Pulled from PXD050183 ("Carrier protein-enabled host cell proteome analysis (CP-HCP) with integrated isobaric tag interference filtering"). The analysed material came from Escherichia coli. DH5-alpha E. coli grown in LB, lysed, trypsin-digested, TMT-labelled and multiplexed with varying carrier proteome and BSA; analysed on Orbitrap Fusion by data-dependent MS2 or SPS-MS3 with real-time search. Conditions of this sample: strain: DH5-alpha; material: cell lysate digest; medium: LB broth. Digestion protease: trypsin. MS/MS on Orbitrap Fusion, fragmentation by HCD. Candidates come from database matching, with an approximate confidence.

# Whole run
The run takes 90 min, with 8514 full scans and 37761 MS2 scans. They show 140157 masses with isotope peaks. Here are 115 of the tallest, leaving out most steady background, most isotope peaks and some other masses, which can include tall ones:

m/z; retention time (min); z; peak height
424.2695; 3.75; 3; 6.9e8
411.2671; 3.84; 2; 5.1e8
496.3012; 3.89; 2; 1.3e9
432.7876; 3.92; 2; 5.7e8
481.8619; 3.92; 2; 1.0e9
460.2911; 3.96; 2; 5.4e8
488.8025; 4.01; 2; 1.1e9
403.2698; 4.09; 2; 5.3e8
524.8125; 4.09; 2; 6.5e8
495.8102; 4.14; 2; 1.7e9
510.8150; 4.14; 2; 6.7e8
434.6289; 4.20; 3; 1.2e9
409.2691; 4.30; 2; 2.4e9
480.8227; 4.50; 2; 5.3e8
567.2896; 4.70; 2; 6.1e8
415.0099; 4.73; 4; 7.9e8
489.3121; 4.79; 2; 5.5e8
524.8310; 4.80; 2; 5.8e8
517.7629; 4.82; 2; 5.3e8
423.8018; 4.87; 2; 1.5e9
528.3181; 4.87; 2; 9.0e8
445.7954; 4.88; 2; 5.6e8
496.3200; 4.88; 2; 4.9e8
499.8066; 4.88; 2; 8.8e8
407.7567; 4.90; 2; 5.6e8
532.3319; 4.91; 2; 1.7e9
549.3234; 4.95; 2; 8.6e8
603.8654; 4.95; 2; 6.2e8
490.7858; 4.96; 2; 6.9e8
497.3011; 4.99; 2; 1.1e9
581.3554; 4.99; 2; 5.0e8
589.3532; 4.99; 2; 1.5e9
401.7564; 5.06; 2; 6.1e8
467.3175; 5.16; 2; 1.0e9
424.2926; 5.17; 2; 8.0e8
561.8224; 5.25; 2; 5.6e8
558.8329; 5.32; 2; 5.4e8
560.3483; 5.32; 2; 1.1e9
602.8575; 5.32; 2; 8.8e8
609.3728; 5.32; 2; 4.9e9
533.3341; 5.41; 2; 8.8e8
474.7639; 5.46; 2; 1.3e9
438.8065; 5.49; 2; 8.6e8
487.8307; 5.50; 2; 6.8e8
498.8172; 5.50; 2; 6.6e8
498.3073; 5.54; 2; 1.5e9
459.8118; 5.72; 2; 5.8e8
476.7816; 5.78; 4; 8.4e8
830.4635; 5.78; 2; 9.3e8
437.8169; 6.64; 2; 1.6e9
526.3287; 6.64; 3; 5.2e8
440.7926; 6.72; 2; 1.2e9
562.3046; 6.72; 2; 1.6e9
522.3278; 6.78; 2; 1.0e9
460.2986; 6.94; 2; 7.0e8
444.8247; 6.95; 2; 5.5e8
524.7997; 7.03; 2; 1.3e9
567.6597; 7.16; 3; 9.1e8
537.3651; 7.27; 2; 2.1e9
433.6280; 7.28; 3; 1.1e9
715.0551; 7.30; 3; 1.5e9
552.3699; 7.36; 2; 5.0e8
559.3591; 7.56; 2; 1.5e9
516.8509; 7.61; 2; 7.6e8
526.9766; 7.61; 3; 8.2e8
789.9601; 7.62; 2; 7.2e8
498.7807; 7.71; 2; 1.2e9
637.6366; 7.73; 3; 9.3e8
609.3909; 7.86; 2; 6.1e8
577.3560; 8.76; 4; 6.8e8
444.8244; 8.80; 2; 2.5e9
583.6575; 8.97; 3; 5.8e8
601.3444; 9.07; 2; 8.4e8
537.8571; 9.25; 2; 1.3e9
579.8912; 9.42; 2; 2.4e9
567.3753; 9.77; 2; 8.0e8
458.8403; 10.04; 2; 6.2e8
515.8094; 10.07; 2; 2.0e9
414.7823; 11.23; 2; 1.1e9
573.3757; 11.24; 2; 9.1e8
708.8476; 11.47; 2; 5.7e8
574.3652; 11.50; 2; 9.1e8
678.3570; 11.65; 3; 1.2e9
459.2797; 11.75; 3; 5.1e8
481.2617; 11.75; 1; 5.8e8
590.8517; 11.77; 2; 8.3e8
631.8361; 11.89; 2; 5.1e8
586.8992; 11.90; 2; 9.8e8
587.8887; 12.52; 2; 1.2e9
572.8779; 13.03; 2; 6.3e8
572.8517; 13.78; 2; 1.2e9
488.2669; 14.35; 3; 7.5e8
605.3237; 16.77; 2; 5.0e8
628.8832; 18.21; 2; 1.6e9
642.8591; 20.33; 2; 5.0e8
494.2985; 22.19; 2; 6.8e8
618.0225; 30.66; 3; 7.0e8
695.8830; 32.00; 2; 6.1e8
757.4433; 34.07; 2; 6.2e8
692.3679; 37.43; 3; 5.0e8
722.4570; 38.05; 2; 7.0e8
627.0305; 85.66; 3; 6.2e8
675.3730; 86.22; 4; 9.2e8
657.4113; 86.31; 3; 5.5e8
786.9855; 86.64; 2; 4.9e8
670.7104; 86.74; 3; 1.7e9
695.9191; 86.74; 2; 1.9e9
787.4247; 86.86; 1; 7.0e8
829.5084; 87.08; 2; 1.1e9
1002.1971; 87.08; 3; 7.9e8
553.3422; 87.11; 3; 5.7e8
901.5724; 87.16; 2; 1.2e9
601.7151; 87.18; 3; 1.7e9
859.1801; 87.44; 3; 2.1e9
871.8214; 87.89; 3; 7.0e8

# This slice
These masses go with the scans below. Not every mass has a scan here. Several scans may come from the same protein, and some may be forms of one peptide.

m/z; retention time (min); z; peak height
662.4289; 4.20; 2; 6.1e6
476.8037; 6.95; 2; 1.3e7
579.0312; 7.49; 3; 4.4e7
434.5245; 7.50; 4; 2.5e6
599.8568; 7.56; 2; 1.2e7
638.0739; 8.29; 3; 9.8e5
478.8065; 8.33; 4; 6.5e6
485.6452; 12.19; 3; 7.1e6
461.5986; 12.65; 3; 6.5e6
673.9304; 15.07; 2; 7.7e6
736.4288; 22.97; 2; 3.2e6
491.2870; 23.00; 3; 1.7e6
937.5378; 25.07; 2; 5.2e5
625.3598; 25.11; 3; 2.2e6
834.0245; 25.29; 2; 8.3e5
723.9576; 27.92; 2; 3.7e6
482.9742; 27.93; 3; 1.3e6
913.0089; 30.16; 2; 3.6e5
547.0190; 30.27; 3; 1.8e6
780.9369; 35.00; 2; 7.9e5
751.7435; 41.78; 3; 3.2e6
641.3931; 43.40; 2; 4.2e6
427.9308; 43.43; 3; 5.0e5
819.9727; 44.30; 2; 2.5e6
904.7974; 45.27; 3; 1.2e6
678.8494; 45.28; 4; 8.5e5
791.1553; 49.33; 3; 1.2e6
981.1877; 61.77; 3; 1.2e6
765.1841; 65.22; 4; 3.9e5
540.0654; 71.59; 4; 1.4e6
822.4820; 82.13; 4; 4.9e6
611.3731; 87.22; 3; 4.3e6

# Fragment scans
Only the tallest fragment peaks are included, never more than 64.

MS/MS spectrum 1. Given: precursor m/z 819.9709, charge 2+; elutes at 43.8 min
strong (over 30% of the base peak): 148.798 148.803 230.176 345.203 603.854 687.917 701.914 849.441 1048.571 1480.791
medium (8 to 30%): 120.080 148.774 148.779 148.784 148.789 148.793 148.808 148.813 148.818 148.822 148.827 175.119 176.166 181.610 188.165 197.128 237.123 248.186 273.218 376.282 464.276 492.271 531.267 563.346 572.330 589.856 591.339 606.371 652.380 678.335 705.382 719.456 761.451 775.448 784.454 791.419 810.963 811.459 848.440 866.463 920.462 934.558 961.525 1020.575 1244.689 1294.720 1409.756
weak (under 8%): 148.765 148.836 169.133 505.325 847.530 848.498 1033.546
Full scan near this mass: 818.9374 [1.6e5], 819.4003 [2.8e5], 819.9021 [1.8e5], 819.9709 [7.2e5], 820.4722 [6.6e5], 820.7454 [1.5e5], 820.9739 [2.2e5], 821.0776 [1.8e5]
Peak annotations: 237.123 y2 +FA, 847.530 y6, 934.558 y7 +S, 345.203 b1 +[TMT6plex]-D, 492.271 b2 +F, 591.339 b3 +V, 705.382 b4 +N, 849.441 b6 +SG, 603.854 b7^2+ +K[TMT6plex], 652.380 b8^2+ +P, 701.914 b9^2+ +V, 775.448 b10^2+ +F, 464.276 a2, 563.346 a3, 810.963 parent-H2O^2+, 811.459 parent-NH3^2+, 120.080 imm F
Top hit: [TMT6plex]-DFVNSGK[TMT6plex]PVFA
Probability correct: 0.99
Not ruled out: n/a
From: Protein/nucleic acid deglycase 2 (yhbO, P45470)

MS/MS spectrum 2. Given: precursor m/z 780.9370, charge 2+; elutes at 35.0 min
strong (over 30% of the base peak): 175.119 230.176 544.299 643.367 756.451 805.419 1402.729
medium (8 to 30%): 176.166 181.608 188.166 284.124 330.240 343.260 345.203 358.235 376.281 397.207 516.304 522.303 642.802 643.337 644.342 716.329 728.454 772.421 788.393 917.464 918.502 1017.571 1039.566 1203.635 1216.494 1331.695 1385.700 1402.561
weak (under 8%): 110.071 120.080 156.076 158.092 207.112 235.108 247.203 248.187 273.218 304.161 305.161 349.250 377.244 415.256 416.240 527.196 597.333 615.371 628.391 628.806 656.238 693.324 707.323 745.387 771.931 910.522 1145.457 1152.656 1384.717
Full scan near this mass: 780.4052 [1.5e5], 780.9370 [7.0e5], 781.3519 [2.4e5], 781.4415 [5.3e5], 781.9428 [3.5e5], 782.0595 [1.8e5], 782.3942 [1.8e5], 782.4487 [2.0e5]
Peak annotations: 175.119 y1 +R, 522.303 y4 +ISF, 805.419 y7 +PGE, 918.502 y8 +I, 1017.571 y9 +V, 1203.635 y11 +GE, 358.235 b1 +[TMT6plex]-Q, 415.256 b2 +G, 544.299 b3 +E, 643.367 b4 +V, 756.451 b5 +I, 910.522 b7 +PG, 1039.566 b8 +E, 1152.656 b9 +I, 158.092 y1-NH3, 305.161 y2-NH3, 788.393 y7-NH3, 330.240 a1, 516.304 a3, 615.371 a4, 728.454 a5, 771.931 parent-H2O^2+, 772.421 parent-NH3^2+, 207.112 int SF-CO, 235.108 int SF, 284.124 int PGE, 397.207 int IPGE, 120.080 imm F
Top hit: [TMT6plex]-QGEVIPGEISFR
Probability correct: 0.99
Not ruled out: n/a
From: Iron-sulfur cluster carrier protein (mrp, P0AF08)

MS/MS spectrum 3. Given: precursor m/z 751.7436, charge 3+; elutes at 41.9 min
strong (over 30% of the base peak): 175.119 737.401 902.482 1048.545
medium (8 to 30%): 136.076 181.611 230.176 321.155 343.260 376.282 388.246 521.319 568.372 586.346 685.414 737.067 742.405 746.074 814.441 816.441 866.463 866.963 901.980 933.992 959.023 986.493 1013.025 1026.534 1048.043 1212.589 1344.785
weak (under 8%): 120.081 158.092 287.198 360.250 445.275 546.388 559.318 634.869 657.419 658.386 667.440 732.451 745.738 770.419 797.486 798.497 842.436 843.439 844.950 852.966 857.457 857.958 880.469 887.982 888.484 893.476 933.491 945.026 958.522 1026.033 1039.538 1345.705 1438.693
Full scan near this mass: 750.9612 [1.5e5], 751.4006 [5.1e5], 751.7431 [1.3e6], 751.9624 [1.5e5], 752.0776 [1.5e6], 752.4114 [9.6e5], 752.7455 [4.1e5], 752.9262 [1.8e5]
Peak annotations: 175.119 y1 +R, 770.419 y6, 986.493 y8 +SE, 1212.589 y10 +PE, 933.491 y16^2+, 388.246 b2 +[TMT6plex]-GT, 586.346 b4 +PT, 685.414 b5 +V, 798.497 b6 +I, 521.319 b8^2+ +SR, 742.405 b12^2+, 866.463 b14^2+ +FT, 901.980 b15^2+ +A, 958.522 b16^2+ +I, 158.092 y1-NH3, 321.155 y2-NH3, 1438.693 y12-NH3, 857.457 b14-H2O^2+, 857.958 b14-NH3^2+, 893.476 b15-NH3^2+, 360.250 a2, 657.419 a5, 745.738 parent-H2O^3+, 746.074 parent-NH3^3+, 120.081 imm F, 136.076 imm Y, 866.963 b14^2+ 13C, 902.482 b15^2+ 13C
Top hit: [TMT6plex]-GTPTVISRPESEFTAIYR
Probability correct: 0.99
Not ruled out: n/a
From: Iron-sulfur cluster carrier protein (mrp, P0AF08)

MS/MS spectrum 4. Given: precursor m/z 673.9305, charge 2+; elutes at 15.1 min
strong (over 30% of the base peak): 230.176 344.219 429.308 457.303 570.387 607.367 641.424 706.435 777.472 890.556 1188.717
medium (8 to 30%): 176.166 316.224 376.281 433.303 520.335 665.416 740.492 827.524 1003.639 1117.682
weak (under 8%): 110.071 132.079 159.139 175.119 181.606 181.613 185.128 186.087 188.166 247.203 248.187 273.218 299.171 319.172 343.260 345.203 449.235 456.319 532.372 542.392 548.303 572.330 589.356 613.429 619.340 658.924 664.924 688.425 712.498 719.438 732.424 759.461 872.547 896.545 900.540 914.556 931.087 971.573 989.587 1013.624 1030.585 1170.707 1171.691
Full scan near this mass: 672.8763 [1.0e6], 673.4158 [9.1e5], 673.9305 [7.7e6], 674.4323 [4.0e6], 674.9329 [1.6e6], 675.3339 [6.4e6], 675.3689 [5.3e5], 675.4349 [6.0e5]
Peak annotations: 376.281 y1 +K[TMT6plex], 433.303 y2 +G, 520.335 y3 +S, 607.367 y4 +S, 706.435 y5 +V, 777.472 y6 +A, 890.556 y7 +I, 1003.639 y8 +I, 344.219 b1 +[TMT6plex]-N, 457.303 b2 +I, 570.387 b3 +I, 641.424 b4 +A, 740.492 b5 +V, 827.524 b6 +S, 914.556 b7 +S, 971.573 b8 +G, 589.356 y4-H2O, 688.425 y5-H2O, 345.203 y5-NH3^2+, 759.461 y6-H2O, 872.547 y7-H2O, 896.545 b7-H2O, 316.224 a1, 429.308 a2, 542.392 a3, 613.429 a4, 712.498 a5, 664.924 parent-H2O^2+, 665.416 parent-NH3^2+, 185.128 int IA
Top hit: [TMT6plex]-NIIAVSSGK[TMT6plex]
Probability correct: 0.99
Not ruled out: n/a
From: Iron-sulfur cluster carrier protein (mrp, P0AF08)

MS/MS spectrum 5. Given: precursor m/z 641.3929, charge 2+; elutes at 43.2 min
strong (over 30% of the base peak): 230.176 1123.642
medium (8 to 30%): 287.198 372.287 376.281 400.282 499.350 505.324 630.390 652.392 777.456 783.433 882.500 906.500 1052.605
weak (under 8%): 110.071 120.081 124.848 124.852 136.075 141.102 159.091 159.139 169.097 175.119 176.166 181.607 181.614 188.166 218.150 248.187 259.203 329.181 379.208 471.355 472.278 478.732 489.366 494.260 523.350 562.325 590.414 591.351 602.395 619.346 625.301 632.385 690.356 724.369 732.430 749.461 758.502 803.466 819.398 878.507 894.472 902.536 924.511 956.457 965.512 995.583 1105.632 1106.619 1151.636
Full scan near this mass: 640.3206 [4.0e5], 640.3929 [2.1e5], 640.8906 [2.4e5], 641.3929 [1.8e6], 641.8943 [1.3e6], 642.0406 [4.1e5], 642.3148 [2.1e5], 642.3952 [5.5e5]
Peak annotations: 376.281 y1 +K[TMT6plex], 505.324 y2 +E, 652.392 y3 +F, 783.433 y4 +M, 882.500 y5 +V, 995.583 y6 +I, 287.198 b1 +[TMT6plex]-G, 400.282 b2 +I, 499.350 b3 +V, 630.390 b4 +M, 777.456 b5 +F, 906.500 b6 +E, 259.203 a1, 372.287 a2, 471.355 a3, 602.395 a4, 749.461 a5, 878.507 a6, 632.385 parent-H2O^2+, 120.081 imm F
Top hit: [TMT6plex]-GIVMFEK[TMT6plex]
Probability correct: 0.99
Not ruled out: n/a
From: Iron-sulfur cluster carrier protein (mrp, P0AF08)

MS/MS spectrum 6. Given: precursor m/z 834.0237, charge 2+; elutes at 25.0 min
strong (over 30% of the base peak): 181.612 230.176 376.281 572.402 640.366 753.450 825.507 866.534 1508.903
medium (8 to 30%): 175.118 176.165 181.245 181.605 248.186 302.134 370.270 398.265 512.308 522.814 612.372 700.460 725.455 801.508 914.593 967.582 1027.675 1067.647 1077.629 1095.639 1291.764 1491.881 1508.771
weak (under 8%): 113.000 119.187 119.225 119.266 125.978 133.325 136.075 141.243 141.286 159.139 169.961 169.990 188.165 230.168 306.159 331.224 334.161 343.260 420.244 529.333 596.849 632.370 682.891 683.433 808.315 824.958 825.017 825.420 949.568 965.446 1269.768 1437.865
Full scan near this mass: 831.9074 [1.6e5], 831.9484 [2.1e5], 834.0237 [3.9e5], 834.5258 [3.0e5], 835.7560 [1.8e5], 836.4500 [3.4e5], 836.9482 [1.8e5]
Peak annotations: 376.281 y1 +K[TMT6plex], 572.402 y3 +PV, 700.460 y4 +Q, 801.508 y5 +T, 914.593 y6 +L, 1027.675 y7 +L, 1269.768 y9 +NQ, 398.265 b2 +[TMT6plex]-PA, 512.308 b3 +N, 640.366 b4 +Q, 753.450 b5 +L, 866.534 b6 +L, 967.582 b7 +T, 1095.639 b8 +Q, 1291.764 b10 +PV, 683.433 y4-NH3, 949.568 b7-H2O, 1077.629 b8-H2O, 370.270 a2, 612.372 a4, 725.455 a5, 1067.647 a8, 825.017 parent-H2O^2+, 825.507 parent-NH3^2+
Top hit: [TMT6plex]-PANQLLTQPVK[TMT6plex]
Probability correct: 0.99
Not ruled out: n/a
From: Mannose-6-phosphate isomerase (manA, P00946)

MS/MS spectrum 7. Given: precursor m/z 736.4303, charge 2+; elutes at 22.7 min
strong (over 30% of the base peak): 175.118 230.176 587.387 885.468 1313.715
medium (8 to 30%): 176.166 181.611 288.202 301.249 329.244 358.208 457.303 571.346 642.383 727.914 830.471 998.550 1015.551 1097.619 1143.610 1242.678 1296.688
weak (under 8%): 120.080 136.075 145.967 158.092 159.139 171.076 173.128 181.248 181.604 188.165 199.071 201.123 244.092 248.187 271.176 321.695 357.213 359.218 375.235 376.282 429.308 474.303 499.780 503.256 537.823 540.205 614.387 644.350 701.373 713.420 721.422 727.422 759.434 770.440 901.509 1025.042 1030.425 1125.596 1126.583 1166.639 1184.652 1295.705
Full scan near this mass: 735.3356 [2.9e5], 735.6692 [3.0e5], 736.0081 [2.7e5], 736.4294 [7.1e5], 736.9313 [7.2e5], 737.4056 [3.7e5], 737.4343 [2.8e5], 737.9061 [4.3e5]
Peak annotations: 175.118 y1 +R, 288.202 y2 +L, 375.235 y3 +S, 474.303 y4 +V, 587.387 y5 +I, 759.434 y7 +GD, 830.471 y8 +A, 901.509 y9 +A, 1015.551 y10 +N, 1143.610 y11 +Q, 329.244 b1 +[TMT6plex]-V, 457.303 b2 +Q, 571.346 b3 +N, 642.383 b4 +A, 713.420 b5 +A, 770.440 b6 +G, 885.468 b7 +D, 998.550 b8 +I, 1097.619 b9 +V, 1184.652 b10 +S, 158.092 y1-NH3, 271.176 y2-NH3, 358.208 y3-NH3, 1125.596 y11-H2O, 1126.583 y11-NH3, 1166.639 b10-H2O, 301.249 a1, 429.308 a2, 614.387 a4, 727.422 parent-H2O^2+, 727.914 parent-NH3^2+, 173.128 int SL-CO, 201.123 int SL, 244.092 int AGD
Top hit: [TMT6plex]-VQNAAGDIVSLR
Probability correct: 0.99
Not ruled out: n/a
From: Mannose-6-phosphate isomerase (manA, P00946)

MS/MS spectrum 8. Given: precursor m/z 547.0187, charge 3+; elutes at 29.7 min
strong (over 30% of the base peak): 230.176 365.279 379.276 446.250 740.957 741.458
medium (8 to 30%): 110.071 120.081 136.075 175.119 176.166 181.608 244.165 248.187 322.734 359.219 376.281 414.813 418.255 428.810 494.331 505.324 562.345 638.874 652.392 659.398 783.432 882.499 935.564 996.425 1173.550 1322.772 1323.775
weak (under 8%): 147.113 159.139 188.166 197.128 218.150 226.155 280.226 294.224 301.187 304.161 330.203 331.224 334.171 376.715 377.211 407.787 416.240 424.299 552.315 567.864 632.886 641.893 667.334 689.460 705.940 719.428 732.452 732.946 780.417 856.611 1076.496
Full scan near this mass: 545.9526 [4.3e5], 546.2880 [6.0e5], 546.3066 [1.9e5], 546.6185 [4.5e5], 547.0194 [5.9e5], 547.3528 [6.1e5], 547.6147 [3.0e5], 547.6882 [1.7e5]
Against scan 5, the neutral mass is about 357.26 Da heavier. Shared peaks include scan 5's y1, y2, y3, y4 and y5. Moved by the same mass: that scan's b3 to 856.611 (b4 here).
Peak annotations: 376.281 y1 +K[TMT6plex], 505.324 y2 +E, 652.392 y3 +F, 783.432 y4 +M, 882.499 y5 +V, 294.224 b1^2+ +[TMT6plex]-K[TMT6plex], 322.734 b2^2+ +G, 379.276 b3^2+ +I, 856.611 b4 +V, 428.810 b4^2+, 494.331 b5^2+ +M, 567.864 b6^2+ +F, 120.081 imm F
Top hit: [TMT6plex]-K[TMT6plex]GIVMFEK[TMT6plex]
Probability correct: 0.99
Not ruled out: n/a
From: Iron-sulfur cluster carrier protein (mrp, P0AF08)

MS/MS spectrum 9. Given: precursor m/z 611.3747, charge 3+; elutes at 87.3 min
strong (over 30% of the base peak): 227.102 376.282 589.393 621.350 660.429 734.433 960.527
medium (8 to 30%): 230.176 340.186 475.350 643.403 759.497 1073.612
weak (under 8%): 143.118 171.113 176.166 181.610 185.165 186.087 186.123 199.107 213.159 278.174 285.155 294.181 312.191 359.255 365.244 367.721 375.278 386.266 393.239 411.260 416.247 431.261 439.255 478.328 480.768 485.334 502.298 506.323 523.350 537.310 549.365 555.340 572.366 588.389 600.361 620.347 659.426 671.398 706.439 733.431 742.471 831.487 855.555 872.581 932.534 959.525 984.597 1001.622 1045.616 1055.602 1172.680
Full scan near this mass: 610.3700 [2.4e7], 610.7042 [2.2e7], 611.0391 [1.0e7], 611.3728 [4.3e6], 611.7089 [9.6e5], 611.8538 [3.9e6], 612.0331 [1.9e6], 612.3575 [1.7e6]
Peak annotations: 376.282 y1 +K[TMT6plex], 475.350 y2 +V, 589.393 y3 +N, 660.429 y4 +A, 759.497 y5 +V, 872.581 y6 +L, 1001.622 y7 +E, 393.239 b1 +[TMT6plex]-Y, 506.323 b2 +I, 621.350 b3 +D, 734.433 b4 +I, 831.487 b5 +P, 960.527 b6 +E, 1073.612 b7 +L, 1172.680 b8 +V, 359.255 y1-NH3, 572.366 y3-NH3, 643.403 y4-NH3, 742.471 y5-NH3, 855.555 y6-NH3, 984.597 y7-NH3, 1055.602 b7-H2O, 365.244 a1, 478.328 a2, 706.439 a4, 932.534 a6, 1045.616 a7, 143.118 int VA-CO, 171.113 int VA, 185.165 int LV-CO, 186.087 int AN, 199.107 int PE-CO, 213.159 int LV, 227.102 int PE, 285.155 int VAN, 340.186 int IPE, 439.255 int IDIP
Top hit: [TMT6plex]-YIDIPELVANVK[TMT6plex]
Probability correct: 0.99
Not ruled out: n/a
From: Mannose-6-phosphate isomerase (manA, P00946)

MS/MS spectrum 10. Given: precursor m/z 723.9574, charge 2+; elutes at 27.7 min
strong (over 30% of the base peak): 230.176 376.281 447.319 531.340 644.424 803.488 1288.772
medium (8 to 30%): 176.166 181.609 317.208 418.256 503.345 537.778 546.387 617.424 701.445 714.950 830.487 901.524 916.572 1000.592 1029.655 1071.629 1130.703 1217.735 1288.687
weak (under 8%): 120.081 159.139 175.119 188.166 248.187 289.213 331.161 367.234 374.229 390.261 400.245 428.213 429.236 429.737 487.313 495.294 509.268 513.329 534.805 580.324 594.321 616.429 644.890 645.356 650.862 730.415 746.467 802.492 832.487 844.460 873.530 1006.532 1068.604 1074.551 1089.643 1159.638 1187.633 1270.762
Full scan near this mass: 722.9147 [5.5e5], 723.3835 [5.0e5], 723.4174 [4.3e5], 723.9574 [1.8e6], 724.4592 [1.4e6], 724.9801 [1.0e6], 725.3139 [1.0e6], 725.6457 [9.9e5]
Peak annotations: 376.281 y1 +K[TMT6plex], 447.319 y2 +A, 546.387 y3 +V, 617.424 y4 +A, 746.467 y5 +E, 803.488 y6 +G, 916.572 y7 +L, 1029.655 y8 +L, 1130.703 y9 +T, 317.208 b1 +[TMT6plex]-S, 418.256 b2 +T, 531.340 b3 +L, 644.424 b4 +L, 701.445 b5 +G, 830.487 b6 +E, 901.524 b7 +A, 1000.592 b8 +V, 1071.629 b9 +A, 400.245 b2-H2O, 513.329 b3-H2O, 289.213 a1, 390.261 a2, 503.345 a3, 616.429 a4, 802.492 a6, 873.530 a7, 714.950 parent-H2O^2+
Top hit: [TMT6plex]-STLLGEAVAK[TMT6plex]
Probability correct: 0.99
Not ruled out: n/a
From: Mannose-6-phosphate isomerase (manA, P00946)

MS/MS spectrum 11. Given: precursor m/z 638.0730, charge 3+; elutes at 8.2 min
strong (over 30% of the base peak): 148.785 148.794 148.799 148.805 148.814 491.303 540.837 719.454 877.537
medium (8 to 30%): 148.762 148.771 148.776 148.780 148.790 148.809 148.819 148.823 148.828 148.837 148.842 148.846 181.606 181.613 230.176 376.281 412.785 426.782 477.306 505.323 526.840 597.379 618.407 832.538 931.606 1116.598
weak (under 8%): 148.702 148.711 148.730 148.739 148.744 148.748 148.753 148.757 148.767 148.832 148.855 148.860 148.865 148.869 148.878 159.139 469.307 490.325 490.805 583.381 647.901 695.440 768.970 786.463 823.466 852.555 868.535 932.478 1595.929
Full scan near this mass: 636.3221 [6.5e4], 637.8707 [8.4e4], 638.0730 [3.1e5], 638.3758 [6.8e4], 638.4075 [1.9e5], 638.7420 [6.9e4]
Peak annotations: 376.281 y1 +K[TMT6plex], 505.323 y2 +E, 618.407 y3 +I, 719.454 y4 +T, 832.538 y5 +I, 931.606 y6 +V, 852.555 b4, 426.782 b4^2+, 491.303 b5^2+ +E, 540.837 b6^2+ +V, 597.379 b7^2+ +I, 647.901 b8^2+ +T, 768.970 b10^2+ +IE, 695.440 b9-H2O^2+
Top hit: [TMT6plex]-K[TMT6plex]AGHEVITIEK[TMT6plex]
Probability correct: 0.99
Not ruled out: n/a
From: Protein/nucleic acid deglycase 2 (yhbO, P45470)

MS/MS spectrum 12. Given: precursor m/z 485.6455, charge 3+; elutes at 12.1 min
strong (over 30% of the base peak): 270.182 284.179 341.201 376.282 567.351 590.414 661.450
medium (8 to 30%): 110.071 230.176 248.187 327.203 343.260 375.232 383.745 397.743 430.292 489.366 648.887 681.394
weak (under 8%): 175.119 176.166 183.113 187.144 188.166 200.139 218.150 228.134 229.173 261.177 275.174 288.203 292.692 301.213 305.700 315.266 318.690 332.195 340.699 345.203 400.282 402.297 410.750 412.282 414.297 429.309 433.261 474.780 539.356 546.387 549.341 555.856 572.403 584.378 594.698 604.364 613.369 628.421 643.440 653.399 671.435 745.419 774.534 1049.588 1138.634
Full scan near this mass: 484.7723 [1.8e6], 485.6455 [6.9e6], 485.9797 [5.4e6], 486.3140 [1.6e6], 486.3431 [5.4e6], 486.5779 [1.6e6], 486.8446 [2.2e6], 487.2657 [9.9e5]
Peak annotations: 376.282 y1 +K[TMT6plex], 489.366 y2 +L, 590.414 y3 +T, 661.450 y4 +A, 774.534 y5 +I, 343.260 b1 +[TMT6plex]-L, 430.292 b2 +S, 567.351 b3 +H, 284.179 b3^2+, 681.394 b4 +N, 341.201 b4^2+, 397.743 b5^2+ +I, 433.261 b6^2+ +A, 572.403 y3-H2O, 643.440 y4-H2O, 412.282 b2-H2O, 549.341 b3-H2O, 275.174 b3-H2O^2+, 332.195 b4-H2O^2+, 474.780 b7-H2O^2+, 315.266 a1, 402.297 a2, 539.356 a3, 653.399 a4, 110.071 imm H
Top hit: [TMT6plex]-LSHNIATLK[TMT6plex]
Probability correct: 0.99
Not ruled out: n/a
From: Iron-sulfur cluster carrier protein (mrp, P0AF08)

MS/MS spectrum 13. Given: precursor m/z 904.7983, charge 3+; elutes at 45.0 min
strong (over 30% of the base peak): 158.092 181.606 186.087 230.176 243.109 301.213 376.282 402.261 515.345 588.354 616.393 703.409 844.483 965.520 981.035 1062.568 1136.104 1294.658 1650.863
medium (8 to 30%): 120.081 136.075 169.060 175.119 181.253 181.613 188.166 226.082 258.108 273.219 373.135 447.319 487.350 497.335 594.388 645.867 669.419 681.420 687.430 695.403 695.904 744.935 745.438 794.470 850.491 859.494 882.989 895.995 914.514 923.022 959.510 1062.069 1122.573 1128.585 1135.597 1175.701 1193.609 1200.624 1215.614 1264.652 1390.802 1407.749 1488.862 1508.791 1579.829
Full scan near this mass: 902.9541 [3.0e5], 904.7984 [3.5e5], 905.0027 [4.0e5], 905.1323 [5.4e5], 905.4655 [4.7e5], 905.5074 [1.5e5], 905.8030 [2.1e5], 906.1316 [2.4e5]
Peak annotations: 175.119 y1 +R, 703.409 y6, 1175.701 y8 +K[TMT6plex]D, 588.354 y8^2+, 645.867 y9^2+ +D, 695.403 y10^2+ +V, 1488.862 y11 +V, 744.935 y11^2+, 794.470 y12^2+ +V, 923.022 y14^2+ +QE, 1062.069 y16^2+ +YD, 1135.597 y17^2+ +F, 186.087 b2 +NA, 243.109 b3 +G, 914.514 y14-NH3^2+, 169.060 b2-NH3, 226.082 b3-NH3, 158.092 a2, 258.108 int GAE, 373.135 int DQE, 120.081 imm F, 136.075 imm Y, 695.904 y10^2+ 13C, 745.438 y11^2+ 13C, 1062.568 y16^2+ 13C
Top hit: NAGAEFYDQEVVVDK[TMT6plex]DQLVTSR
Probability correct: 0.99
Not ruled out: n/a
From: Protein/nucleic acid deglycase 2 (yhbO, P45470)

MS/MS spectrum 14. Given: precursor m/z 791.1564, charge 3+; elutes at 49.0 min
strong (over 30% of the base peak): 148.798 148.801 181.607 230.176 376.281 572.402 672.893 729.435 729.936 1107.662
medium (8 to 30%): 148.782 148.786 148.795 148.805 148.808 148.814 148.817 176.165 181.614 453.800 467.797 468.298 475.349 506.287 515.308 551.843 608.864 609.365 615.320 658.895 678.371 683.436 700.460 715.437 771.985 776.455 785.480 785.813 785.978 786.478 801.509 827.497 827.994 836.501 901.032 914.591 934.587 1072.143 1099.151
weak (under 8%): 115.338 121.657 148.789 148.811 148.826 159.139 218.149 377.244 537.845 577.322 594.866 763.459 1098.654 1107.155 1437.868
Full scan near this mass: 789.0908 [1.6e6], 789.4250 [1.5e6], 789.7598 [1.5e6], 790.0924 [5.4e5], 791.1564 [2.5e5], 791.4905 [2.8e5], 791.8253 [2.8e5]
Relative to scan 6, the neutral mass is about 704.41 Da heavier. Recurring here: scan 6's y1, y3, y4, y5 and y6.
Peak annotations: 376.281 y1 +K[TMT6plex], 475.349 y2 +V, 572.402 y3 +P, 700.460 y4 +Q, 801.509 y5 +T, 914.591 y6 +L, 1437.868 y11, 377.244 b1 +[TMT6plex]-F, 506.287 b2 +E, 577.322 b3 +A, 934.587 b4 +K[TMT6plex], 467.797 b4^2+, 551.843 b6^2+ +PA, 608.864 b7^2+ +N, 672.893 b8^2+ +Q, 729.435 b9^2+ +L, 785.978 b10^2+ +L, 836.501 b11^2+ +T, 683.436 y4-NH3, 827.497 b11-H2O^2+, 827.994 b11-NH3^2+, 785.480 parent-NH3^3+, 468.298 b4^2+ 13C, 609.365 b7^2+ 13C, 729.936 b9^2+ 13C, 785.813 parent-NH3^3+ 13C, 786.478 b10^2+ 13C
Top hit: [TMT6plex]-FEAK[TMT6plex]PANQLLTQPVK[TMT6plex]
Probability correct: 0.99
Not ruled out: n/a
From: Mannose-6-phosphate isomerase (manA, P00946)

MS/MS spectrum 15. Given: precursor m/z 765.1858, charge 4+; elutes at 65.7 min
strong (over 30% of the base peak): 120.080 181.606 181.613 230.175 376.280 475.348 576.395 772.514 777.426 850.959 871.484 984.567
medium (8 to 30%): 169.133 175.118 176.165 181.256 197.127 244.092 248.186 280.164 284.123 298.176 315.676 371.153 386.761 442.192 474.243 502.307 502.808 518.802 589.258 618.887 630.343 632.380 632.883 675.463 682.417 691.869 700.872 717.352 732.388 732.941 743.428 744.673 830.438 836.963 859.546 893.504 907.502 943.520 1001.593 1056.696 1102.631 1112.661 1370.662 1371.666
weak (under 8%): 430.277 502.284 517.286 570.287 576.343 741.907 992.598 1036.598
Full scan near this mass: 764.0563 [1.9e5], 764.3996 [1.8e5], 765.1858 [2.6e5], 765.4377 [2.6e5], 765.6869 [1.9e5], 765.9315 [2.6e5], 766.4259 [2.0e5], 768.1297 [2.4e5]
Peak annotations: 376.280 y1 +K[TMT6plex], 475.348 y2 +V, 576.395 y3 +T, 675.463 y4 +V, 772.514 y5 +P, 386.761 y5^2+, 859.546 y6 +S, 430.277 y6^2+, 1102.631 y8 +NE, 1112.661 b8, 741.907 b12^2+, 777.426 b13^2+ +A, 850.959 b14^2+ +F, 907.502 b15^2+ +I, 169.133 int PV-CO, 197.127 int PV, 244.092 int NE, 280.164 int PVT-H2O, 284.123 int PGE, 298.176 int PVT, 442.192 int PGESA, 589.258 int PGESAF, 120.080 imm F
Top hit: GSQQLQLK[TMT6plex]PGESAFIAANESPVTVK[TMT6plex]
Probability correct: 0.99
Not ruled out: n/a
From: Mannose-6-phosphate isomerase (manA, P00946)

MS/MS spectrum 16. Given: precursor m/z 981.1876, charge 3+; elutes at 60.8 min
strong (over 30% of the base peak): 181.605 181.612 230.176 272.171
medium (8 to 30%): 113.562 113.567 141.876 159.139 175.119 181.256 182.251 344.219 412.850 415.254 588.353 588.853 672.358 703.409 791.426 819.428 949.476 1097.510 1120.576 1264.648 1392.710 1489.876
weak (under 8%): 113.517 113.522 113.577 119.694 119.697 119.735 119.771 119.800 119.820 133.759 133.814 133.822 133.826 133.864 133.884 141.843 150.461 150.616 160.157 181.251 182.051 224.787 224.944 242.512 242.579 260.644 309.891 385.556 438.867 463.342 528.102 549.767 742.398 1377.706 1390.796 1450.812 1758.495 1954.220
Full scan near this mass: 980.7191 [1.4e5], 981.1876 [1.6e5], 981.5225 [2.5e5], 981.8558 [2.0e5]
Compared with scan 13, the neutral mass is about 229.17 Da heavier. Shared peaks include that scan's y1, y6 and y8^2+. Moved by the same mass: that scan's b2 to 415.254.
Peak annotations: 175.119 y1 +R, 703.409 y6, 588.353 y8^2+ +K[TMT6plex]D, 344.219 b1 +[TMT6plex]-N, 415.254 b2 +A, 672.358 b5 +GAE, 819.428 b6 +F, 1097.510 b8 +YD, 791.426 a6, 588.853 y8^2+ 13C
Top hit: [TMT6plex]-NAGAEFYDQEVVVDK[TMT6plex]DQLVTSR
Probability correct: 0.90
Not ruled out: n/a
From: Protein/nucleic acid deglycase 2 (yhbO, P45470)

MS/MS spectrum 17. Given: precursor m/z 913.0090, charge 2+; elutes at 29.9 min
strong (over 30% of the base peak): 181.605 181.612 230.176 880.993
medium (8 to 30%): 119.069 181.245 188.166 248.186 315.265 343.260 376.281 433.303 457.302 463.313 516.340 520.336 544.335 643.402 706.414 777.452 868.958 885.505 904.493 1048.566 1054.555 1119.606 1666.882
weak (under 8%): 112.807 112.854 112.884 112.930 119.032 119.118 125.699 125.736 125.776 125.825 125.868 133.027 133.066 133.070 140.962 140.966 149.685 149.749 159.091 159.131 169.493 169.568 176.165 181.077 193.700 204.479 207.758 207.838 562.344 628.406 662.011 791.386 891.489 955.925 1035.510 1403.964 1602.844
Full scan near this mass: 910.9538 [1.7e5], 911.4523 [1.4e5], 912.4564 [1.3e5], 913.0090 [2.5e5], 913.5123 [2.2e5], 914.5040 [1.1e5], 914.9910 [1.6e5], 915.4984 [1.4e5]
Peak annotations: 376.281 y1 +K[TMT6plex], 463.313 y2 +S, 520.336 y3 +G, 706.414 y4 +W, 777.452 y5 +A, 1054.555 y7 +NY, 343.260 b1 +[TMT6plex]-I, 457.302 b2 +N, 544.335 b3 +S, 643.402 b4 +V, 885.505 b6 +QN, 1048.566 b7 +Y, 1119.606 b8 +A, 315.265 a1, 516.340 a3, 904.493 parent-NH3^2+, 159.091 imm W
Top hit: [TMT6plex]-INSVQNYAWGSK[TMT6plex]
Probability correct: 0.99
Not ruled out: n/a
From: Mannose-6-phosphate isomerase (manA, P00946)

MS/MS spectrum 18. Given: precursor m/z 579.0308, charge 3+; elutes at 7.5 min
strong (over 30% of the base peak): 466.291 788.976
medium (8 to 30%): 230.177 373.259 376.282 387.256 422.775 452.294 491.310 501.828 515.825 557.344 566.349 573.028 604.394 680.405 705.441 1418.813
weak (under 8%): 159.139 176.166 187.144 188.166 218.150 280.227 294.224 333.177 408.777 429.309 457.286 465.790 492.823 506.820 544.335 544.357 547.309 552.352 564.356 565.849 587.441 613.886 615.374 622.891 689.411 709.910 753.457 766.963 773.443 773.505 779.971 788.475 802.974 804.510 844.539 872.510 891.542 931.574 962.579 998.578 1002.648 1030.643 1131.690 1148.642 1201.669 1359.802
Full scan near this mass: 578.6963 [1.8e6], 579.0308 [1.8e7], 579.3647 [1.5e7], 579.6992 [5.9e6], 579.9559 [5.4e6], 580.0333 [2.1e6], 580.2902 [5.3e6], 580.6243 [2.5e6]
Peak annotations: 376.282 y1 +K[TMT6plex], 491.310 y2 +D, 604.394 y3 +I, 705.441 y4 +T, 804.510 y5 +V, 891.542 y6 +S, 962.579 y7 +A, 1148.642 y9 +GE, 587.441 b1 +[TMT6plex]-K[TMT6plex], 294.224 b1^2+, 773.505 b3 +GE, 387.256 b3^2+, 844.539 b4 +A, 422.775 b4^2+, 931.574 b5 +S, 466.291 b5^2+, 1030.643 b6 +V, 515.825 b6^2+, 1131.690 b7 +T, 566.349 b7^2+, 622.891 b8^2+ +I, 1359.802 b9 +D, 680.405 b9^2+, 457.286 b5-H2O^2+, 506.820 b6-H2O^2+, 557.344 b7-H2O^2+, 613.886 b8-H2O^2+, 1002.648 a6, 573.028 parent-H2O^3+
Top hit: [TMT6plex]-K[TMT6plex]GEASVTIDK[TMT6plex]
Probability correct: 0.99
Not ruled out: n/a
From: Protein/nucleic acid deglycase 2 (yhbO, P45470)

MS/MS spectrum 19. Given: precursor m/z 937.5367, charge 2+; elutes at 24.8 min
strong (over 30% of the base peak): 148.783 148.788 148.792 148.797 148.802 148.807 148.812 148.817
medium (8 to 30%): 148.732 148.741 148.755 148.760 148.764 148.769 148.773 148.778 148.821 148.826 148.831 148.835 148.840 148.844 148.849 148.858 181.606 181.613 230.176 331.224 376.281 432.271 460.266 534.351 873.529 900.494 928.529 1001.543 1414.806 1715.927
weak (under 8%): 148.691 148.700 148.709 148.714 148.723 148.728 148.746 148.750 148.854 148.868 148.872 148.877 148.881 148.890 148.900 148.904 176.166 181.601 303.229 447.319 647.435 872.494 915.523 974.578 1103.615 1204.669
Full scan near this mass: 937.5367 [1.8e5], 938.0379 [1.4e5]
Peak annotations: 376.281 y1 +K[TMT6plex], 447.319 y2 +A, 534.351 y3 +S, 647.435 y4 +L, 873.529 y6 +PE, 974.578 y7 +T, 1103.615 y8 +E, 1204.669 y9 +T, 1414.806 y11 +PL, 331.224 b1 +[TMT6plex]-T, 460.266 b2 +E, 900.494 b6, 1001.543 b7 +T, 303.229 a1, 432.271 a2, 872.494 a6, 928.529 parent-H2O^2+
Top hit: [TMT6plex]-TEPLTETPELSAK[TMT6plex]
Probability correct: 0.99
Not ruled out: n/a
From: Trehalose-6-phosphate phosphatase (otsB, P31678)

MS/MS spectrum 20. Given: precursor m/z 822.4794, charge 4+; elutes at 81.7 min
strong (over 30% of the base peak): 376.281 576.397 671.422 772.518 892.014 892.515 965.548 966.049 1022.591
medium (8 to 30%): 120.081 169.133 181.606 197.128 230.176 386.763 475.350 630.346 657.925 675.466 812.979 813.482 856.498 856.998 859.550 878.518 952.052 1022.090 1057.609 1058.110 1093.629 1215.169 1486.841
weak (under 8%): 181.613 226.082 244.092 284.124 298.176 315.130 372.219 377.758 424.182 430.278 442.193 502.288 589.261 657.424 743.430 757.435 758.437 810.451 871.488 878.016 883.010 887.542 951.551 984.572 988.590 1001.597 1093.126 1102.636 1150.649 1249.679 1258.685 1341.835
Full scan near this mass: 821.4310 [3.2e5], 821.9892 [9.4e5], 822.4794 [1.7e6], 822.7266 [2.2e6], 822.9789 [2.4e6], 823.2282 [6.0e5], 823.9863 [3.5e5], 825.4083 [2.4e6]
Compared with scan 15, the neutral mass is about 229.17 Da heavier. The peaks in common include scan 15's y2, y3, y4, y5, y5^2+, y6, y6^2+ and y8. Moved by the same mass, divided by the ion's charge: scan 15's b8 to 1341.835, b12^2+ to 856.498, b13^2+ to 892.014, b14^2+ to 965.548, b15^2+ to 1022.090.
Peak annotations: 376.281 y1 +K[TMT6plex], 475.350 y2 +V, 576.397 y3 +T, 675.466 y4 +V, 772.518 y5 +P, 386.763 y5^2+, 859.550 y6 +S, 430.278 y6^2+, 988.590 y7 +E, 1102.636 y8 +N, 502.288 b3 +[TMT6plex]-GSQ, 630.346 b4 +Q, 743.430 b5 +L, 871.488 b6 +Q, 984.572 b7 +L, 1341.835 b8 +K[TMT6plex], 671.422 b8^2+, 812.979 b11^2+ +PGE, 856.498 b12^2+ +S, 892.014 b13^2+ +A, 965.548 b14^2+ +F, 1022.090 b15^2+ +I, 1057.609 b16^2+ +A, 1093.126 b17^2+ +A, 377.758 y5-H2O^2+, 1486.841 y12-H2O, 883.010 b13-H2O^2+, 1249.679 b20-NH3^2+, 169.133 int PV-CO, 197.128 int PV, 226.082 int NE-H2O, 244.092 int NE, 284.124 int PGE, 298.176 int PVT, 315.130 int ANE, 442.193 int PGESA, 589.261 int PGESAF, 120.081 imm F, 813.482 b11^2+ 13C, 856.998 b12^2+ 13C, 892.515 b13^2+ 13C, 966.049 b14^2+ 13C, 1022.591 b15^2+ 13C, 1058.110 b16^2+ 13C
Top hit: [TMT6plex]-GSQQLQLK[TMT6plex]PGESAFIAANESPVTVK[TMT6plex]
Probability correct: 0.99
Not ruled out: n/a
From: Mannose-6-phosphate isomerase (manA, P00946)

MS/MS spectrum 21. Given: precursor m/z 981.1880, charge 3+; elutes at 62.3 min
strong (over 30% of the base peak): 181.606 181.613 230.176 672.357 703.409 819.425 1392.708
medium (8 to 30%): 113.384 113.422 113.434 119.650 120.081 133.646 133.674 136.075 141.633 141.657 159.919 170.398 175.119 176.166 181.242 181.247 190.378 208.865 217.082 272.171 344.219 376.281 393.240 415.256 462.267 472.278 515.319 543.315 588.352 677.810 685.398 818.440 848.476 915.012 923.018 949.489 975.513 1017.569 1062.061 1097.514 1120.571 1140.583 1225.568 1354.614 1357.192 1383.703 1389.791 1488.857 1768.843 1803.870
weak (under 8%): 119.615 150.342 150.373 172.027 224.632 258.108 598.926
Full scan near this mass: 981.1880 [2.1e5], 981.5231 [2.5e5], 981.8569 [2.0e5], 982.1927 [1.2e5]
Same precursor as scan 16, but 2 min later. The peaks in common include that scan's b1, b2, b5, b6, b8, y1, y6 and y8^2+.
Peak annotations: 175.119 y1 +R, 462.267 y4 +VTS, 703.409 y6 +QL, 818.440 y7 +D, 588.352 y8^2+ +K[TMT6plex], 1389.791 y10 +VD, 1488.857 y11 +V, 923.018 y14^2+ +QEV, 1062.061 y16^2+ +YD, 344.219 b1 +[TMT6plex]-N, 415.256 b2 +A, 472.278 b3 +G, 543.315 b4 +A, 672.357 b5 +E, 819.425 b6 +F, 1097.514 b8 +YD, 1225.568 b9 +Q, 1354.614 b10 +E, 685.398 y6-H2O, 515.319 a4, 975.513 parent-NH3^3+, 258.108 int GAE, 120.081 imm F, 136.075 imm Y
Top hit: [TMT6plex]-NAGAEFYDQEVVVDK[TMT6plex]DQLVTSR
Probability correct: 0.99
Not ruled out: n/a
From: Protein/nucleic acid deglycase 2 (yhbO, P45470)

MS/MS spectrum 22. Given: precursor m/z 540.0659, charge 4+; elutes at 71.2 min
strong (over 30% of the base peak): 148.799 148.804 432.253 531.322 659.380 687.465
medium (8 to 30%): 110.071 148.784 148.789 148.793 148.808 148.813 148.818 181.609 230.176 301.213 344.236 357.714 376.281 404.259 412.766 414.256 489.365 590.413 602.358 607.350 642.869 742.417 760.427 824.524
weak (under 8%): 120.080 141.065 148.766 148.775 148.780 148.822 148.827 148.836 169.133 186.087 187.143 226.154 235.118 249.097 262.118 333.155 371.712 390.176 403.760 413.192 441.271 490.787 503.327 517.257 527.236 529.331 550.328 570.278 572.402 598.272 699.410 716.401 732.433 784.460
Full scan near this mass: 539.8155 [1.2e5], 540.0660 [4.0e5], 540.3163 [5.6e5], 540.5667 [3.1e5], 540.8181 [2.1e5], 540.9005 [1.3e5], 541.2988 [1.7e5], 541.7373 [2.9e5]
Peak annotations: 376.281 y1 +K[TMT6plex], 489.365 y2 +L, 590.413 y3 +T, 687.465 y4 +P, 344.236 y4^2+, 824.524 y5 +H, 412.766 y5^2+, 550.328 y7^2+ +FQ, 607.350 y8^2+ +N, 642.869 y9^2+ +A, 699.410 y10^2+ +L, 301.213 b1 +[TMT6plex]-A, 432.253 b2 +M, 531.322 b3 +V, 602.358 b4 +A, 659.380 b5 +G, 760.427 b6 +T, 572.402 y3-H2O, 403.760 y5-H2O^2+, 742.417 b6-H2O, 404.259 a2, 503.327 a3, 732.433 a6, 186.087 int AN, 235.118 int HP, 262.118 int NF, 110.071 imm H, 120.080 imm F
Top hit: [TMT6plex]-AMVAGTLANFQHPTLK[TMT6plex]
Probability correct: 0.99
Not ruled out: n/a
From: Iron-sulfur cluster carrier protein (mrp, P0AF08)

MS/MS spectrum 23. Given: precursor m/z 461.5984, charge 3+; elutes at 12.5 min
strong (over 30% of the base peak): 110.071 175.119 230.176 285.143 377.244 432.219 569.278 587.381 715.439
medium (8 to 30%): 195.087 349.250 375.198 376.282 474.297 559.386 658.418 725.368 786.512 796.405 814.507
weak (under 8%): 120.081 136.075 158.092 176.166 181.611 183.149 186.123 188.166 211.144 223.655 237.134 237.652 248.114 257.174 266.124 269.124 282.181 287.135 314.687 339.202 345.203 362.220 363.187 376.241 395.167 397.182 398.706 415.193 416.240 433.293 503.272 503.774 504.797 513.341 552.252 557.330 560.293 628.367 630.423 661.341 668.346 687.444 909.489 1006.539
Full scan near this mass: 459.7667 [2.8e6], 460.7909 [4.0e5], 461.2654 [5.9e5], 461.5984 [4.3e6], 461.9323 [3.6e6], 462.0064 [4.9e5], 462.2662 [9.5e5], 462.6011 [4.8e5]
Peak annotations: 175.119 y1 +R, 375.198 y3 +AE, 432.219 y4 +G, 569.278 y5 +H, 285.143 y5^2+, 668.346 y6 +V, 725.368 y7 +G, 363.187 y7^2+, 796.405 y8 +A, 398.706 y8^2+, 909.489 y9 +L, 1006.539 y10 +P, 503.774 y10^2+, 658.418 b4, 715.439 b5 +G, 814.507 b6 +V, 504.797 b8^2+ +HG, 158.092 y1-NH3, 287.135 y2-NH3, 415.193 y4-NH3, 552.252 y5-NH3, 183.149 int PL-CO, 195.087 int HG, 211.144 int PL, 237.134 int VH, 266.124 int HGA, 282.181 int PLA, 339.202 int PLAG, 395.167 int HGAE, 110.071 imm H, 120.081 imm F
Top hit: [TMT6plex]-FPLAGVHGAER
Probability correct: 0.99
Not ruled out: n/a
From: Trehalose-6-phosphate phosphatase (otsB, P31678)

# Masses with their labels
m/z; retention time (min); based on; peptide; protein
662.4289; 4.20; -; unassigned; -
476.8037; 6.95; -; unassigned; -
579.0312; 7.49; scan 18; [TMT6plex]-K[TMT6plex]GEASVTIDK[TMT6plex]; yhbO
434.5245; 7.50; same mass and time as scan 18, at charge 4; [TMT6plex]-K[TMT6plex]GEASVTIDK[TMT6plex]; yhbO
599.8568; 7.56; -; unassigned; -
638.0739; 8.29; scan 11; [TMT6plex]-K[TMT6plex]AGHEVITIEK[TMT6plex]; yhbO
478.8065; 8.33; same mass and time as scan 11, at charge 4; [TMT6plex]-K[TMT6plex]AGHEVITIEK[TMT6plex]; yhbO
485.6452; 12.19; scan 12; [TMT6plex]-LSHNIATLK[TMT6plex]; mrp
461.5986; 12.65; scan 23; [TMT6plex]-FPLAGVHGAER; otsB
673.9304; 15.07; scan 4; [TMT6plex]-NIIAVSSGK[TMT6plex]; mrp
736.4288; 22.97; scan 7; [TMT6plex]-VQNAAGDIVSLR; manA
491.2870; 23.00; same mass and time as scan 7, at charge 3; [TMT6plex]-VQNAAGDIVSLR; manA
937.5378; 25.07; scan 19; [TMT6plex]-TEPLTETPELSAK[TMT6plex]; otsB
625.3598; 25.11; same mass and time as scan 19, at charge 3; [TMT6plex]-TEPLTETPELSAK[TMT6plex]; otsB
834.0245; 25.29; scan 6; [TMT6plex]-PANQLLTQPVK[TMT6plex]; manA
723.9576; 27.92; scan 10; [TMT6plex]-STLLGEAVAK[TMT6plex]; manA
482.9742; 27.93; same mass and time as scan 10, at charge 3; [TMT6plex]-STLLGEAVAK[TMT6plex]; manA
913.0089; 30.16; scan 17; [TMT6plex]-INSVQNYAWGSK[TMT6plex]; manA
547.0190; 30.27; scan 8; [TMT6plex]-K[TMT6plex]GIVMFEK[TMT6plex]; mrp
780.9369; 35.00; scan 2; [TMT6plex]-QGEVIPGEISFR; mrp
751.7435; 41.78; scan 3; [TMT6plex]-GTPTVISRPESEFTAIYR; mrp
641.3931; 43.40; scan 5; [TMT6plex]-GIVMFEK[TMT6plex]; mrp
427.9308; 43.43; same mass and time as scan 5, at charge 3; [TMT6plex]-GIVMFEK[TMT6plex]; mrp
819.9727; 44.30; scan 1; [TMT6plex]-DFVNSGK[TMT6plex]PVFA; yhbO
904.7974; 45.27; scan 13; NAGAEFYDQEVVVDK[TMT6plex]DQLVTSR; yhbO
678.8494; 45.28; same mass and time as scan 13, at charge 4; NAGAEFYDQEVVVDK[TMT6plex]DQLVTSR; yhbO
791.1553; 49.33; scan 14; [TMT6plex]-FEAK[TMT6plex]PANQLLTQPVK[TMT6plex]; manA
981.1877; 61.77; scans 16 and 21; [TMT6plex]-NAGAEFYDQEVVVDK[TMT6plex]DQLVTSR; yhbO
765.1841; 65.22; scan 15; GSQQLQLK[TMT6plex]PGESAFIAANESPVTVK[TMT6plex]; manA
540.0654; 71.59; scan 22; [TMT6plex]-AMVAGTLANFQHPTLK[TMT6plex]; mrp
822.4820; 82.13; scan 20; [TMT6plex]-GSQQLQLK[TMT6plex]PGESAFIAANESPVTVK[TMT6plex]; manA
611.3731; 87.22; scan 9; [TMT6plex]-YIDIPELVANVK[TMT6plex]; manA

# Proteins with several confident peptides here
- Scans 1, 11, 13, 16, 18 and 21: 4 peptides of Protein/nucleic acid deglycase 2 (yhbO, P45470). These scans cover residues 27-37, 47-56, 92-102 and 133-154 of its 172 residues.
- Scans 2, 3, 4, 5, 8, 12 and 22: 7 peptides of Iron-sulfur cluster carrier protein (mrp, P0AF08). These scans cover residues 15-30, 87-95, 108-116, 259-266, 326-343 and 356-367 of its 369 residues.
- Scans 6, 7, 9, 10, 14, 15, 17 and 20: 7 peptides of Mannose-6-phosphate isomerase (manA, P00946). These scans cover residues 5-16, 48-59, 67-76, 281-307 and 355-379 of its 391 residues.
- Scans 19 and 23: 2 peptides of Trehalose-6-phosphate phosphatase (otsB, P31678). These scans cover residues 2-14 and 76-86 of its 266 residues.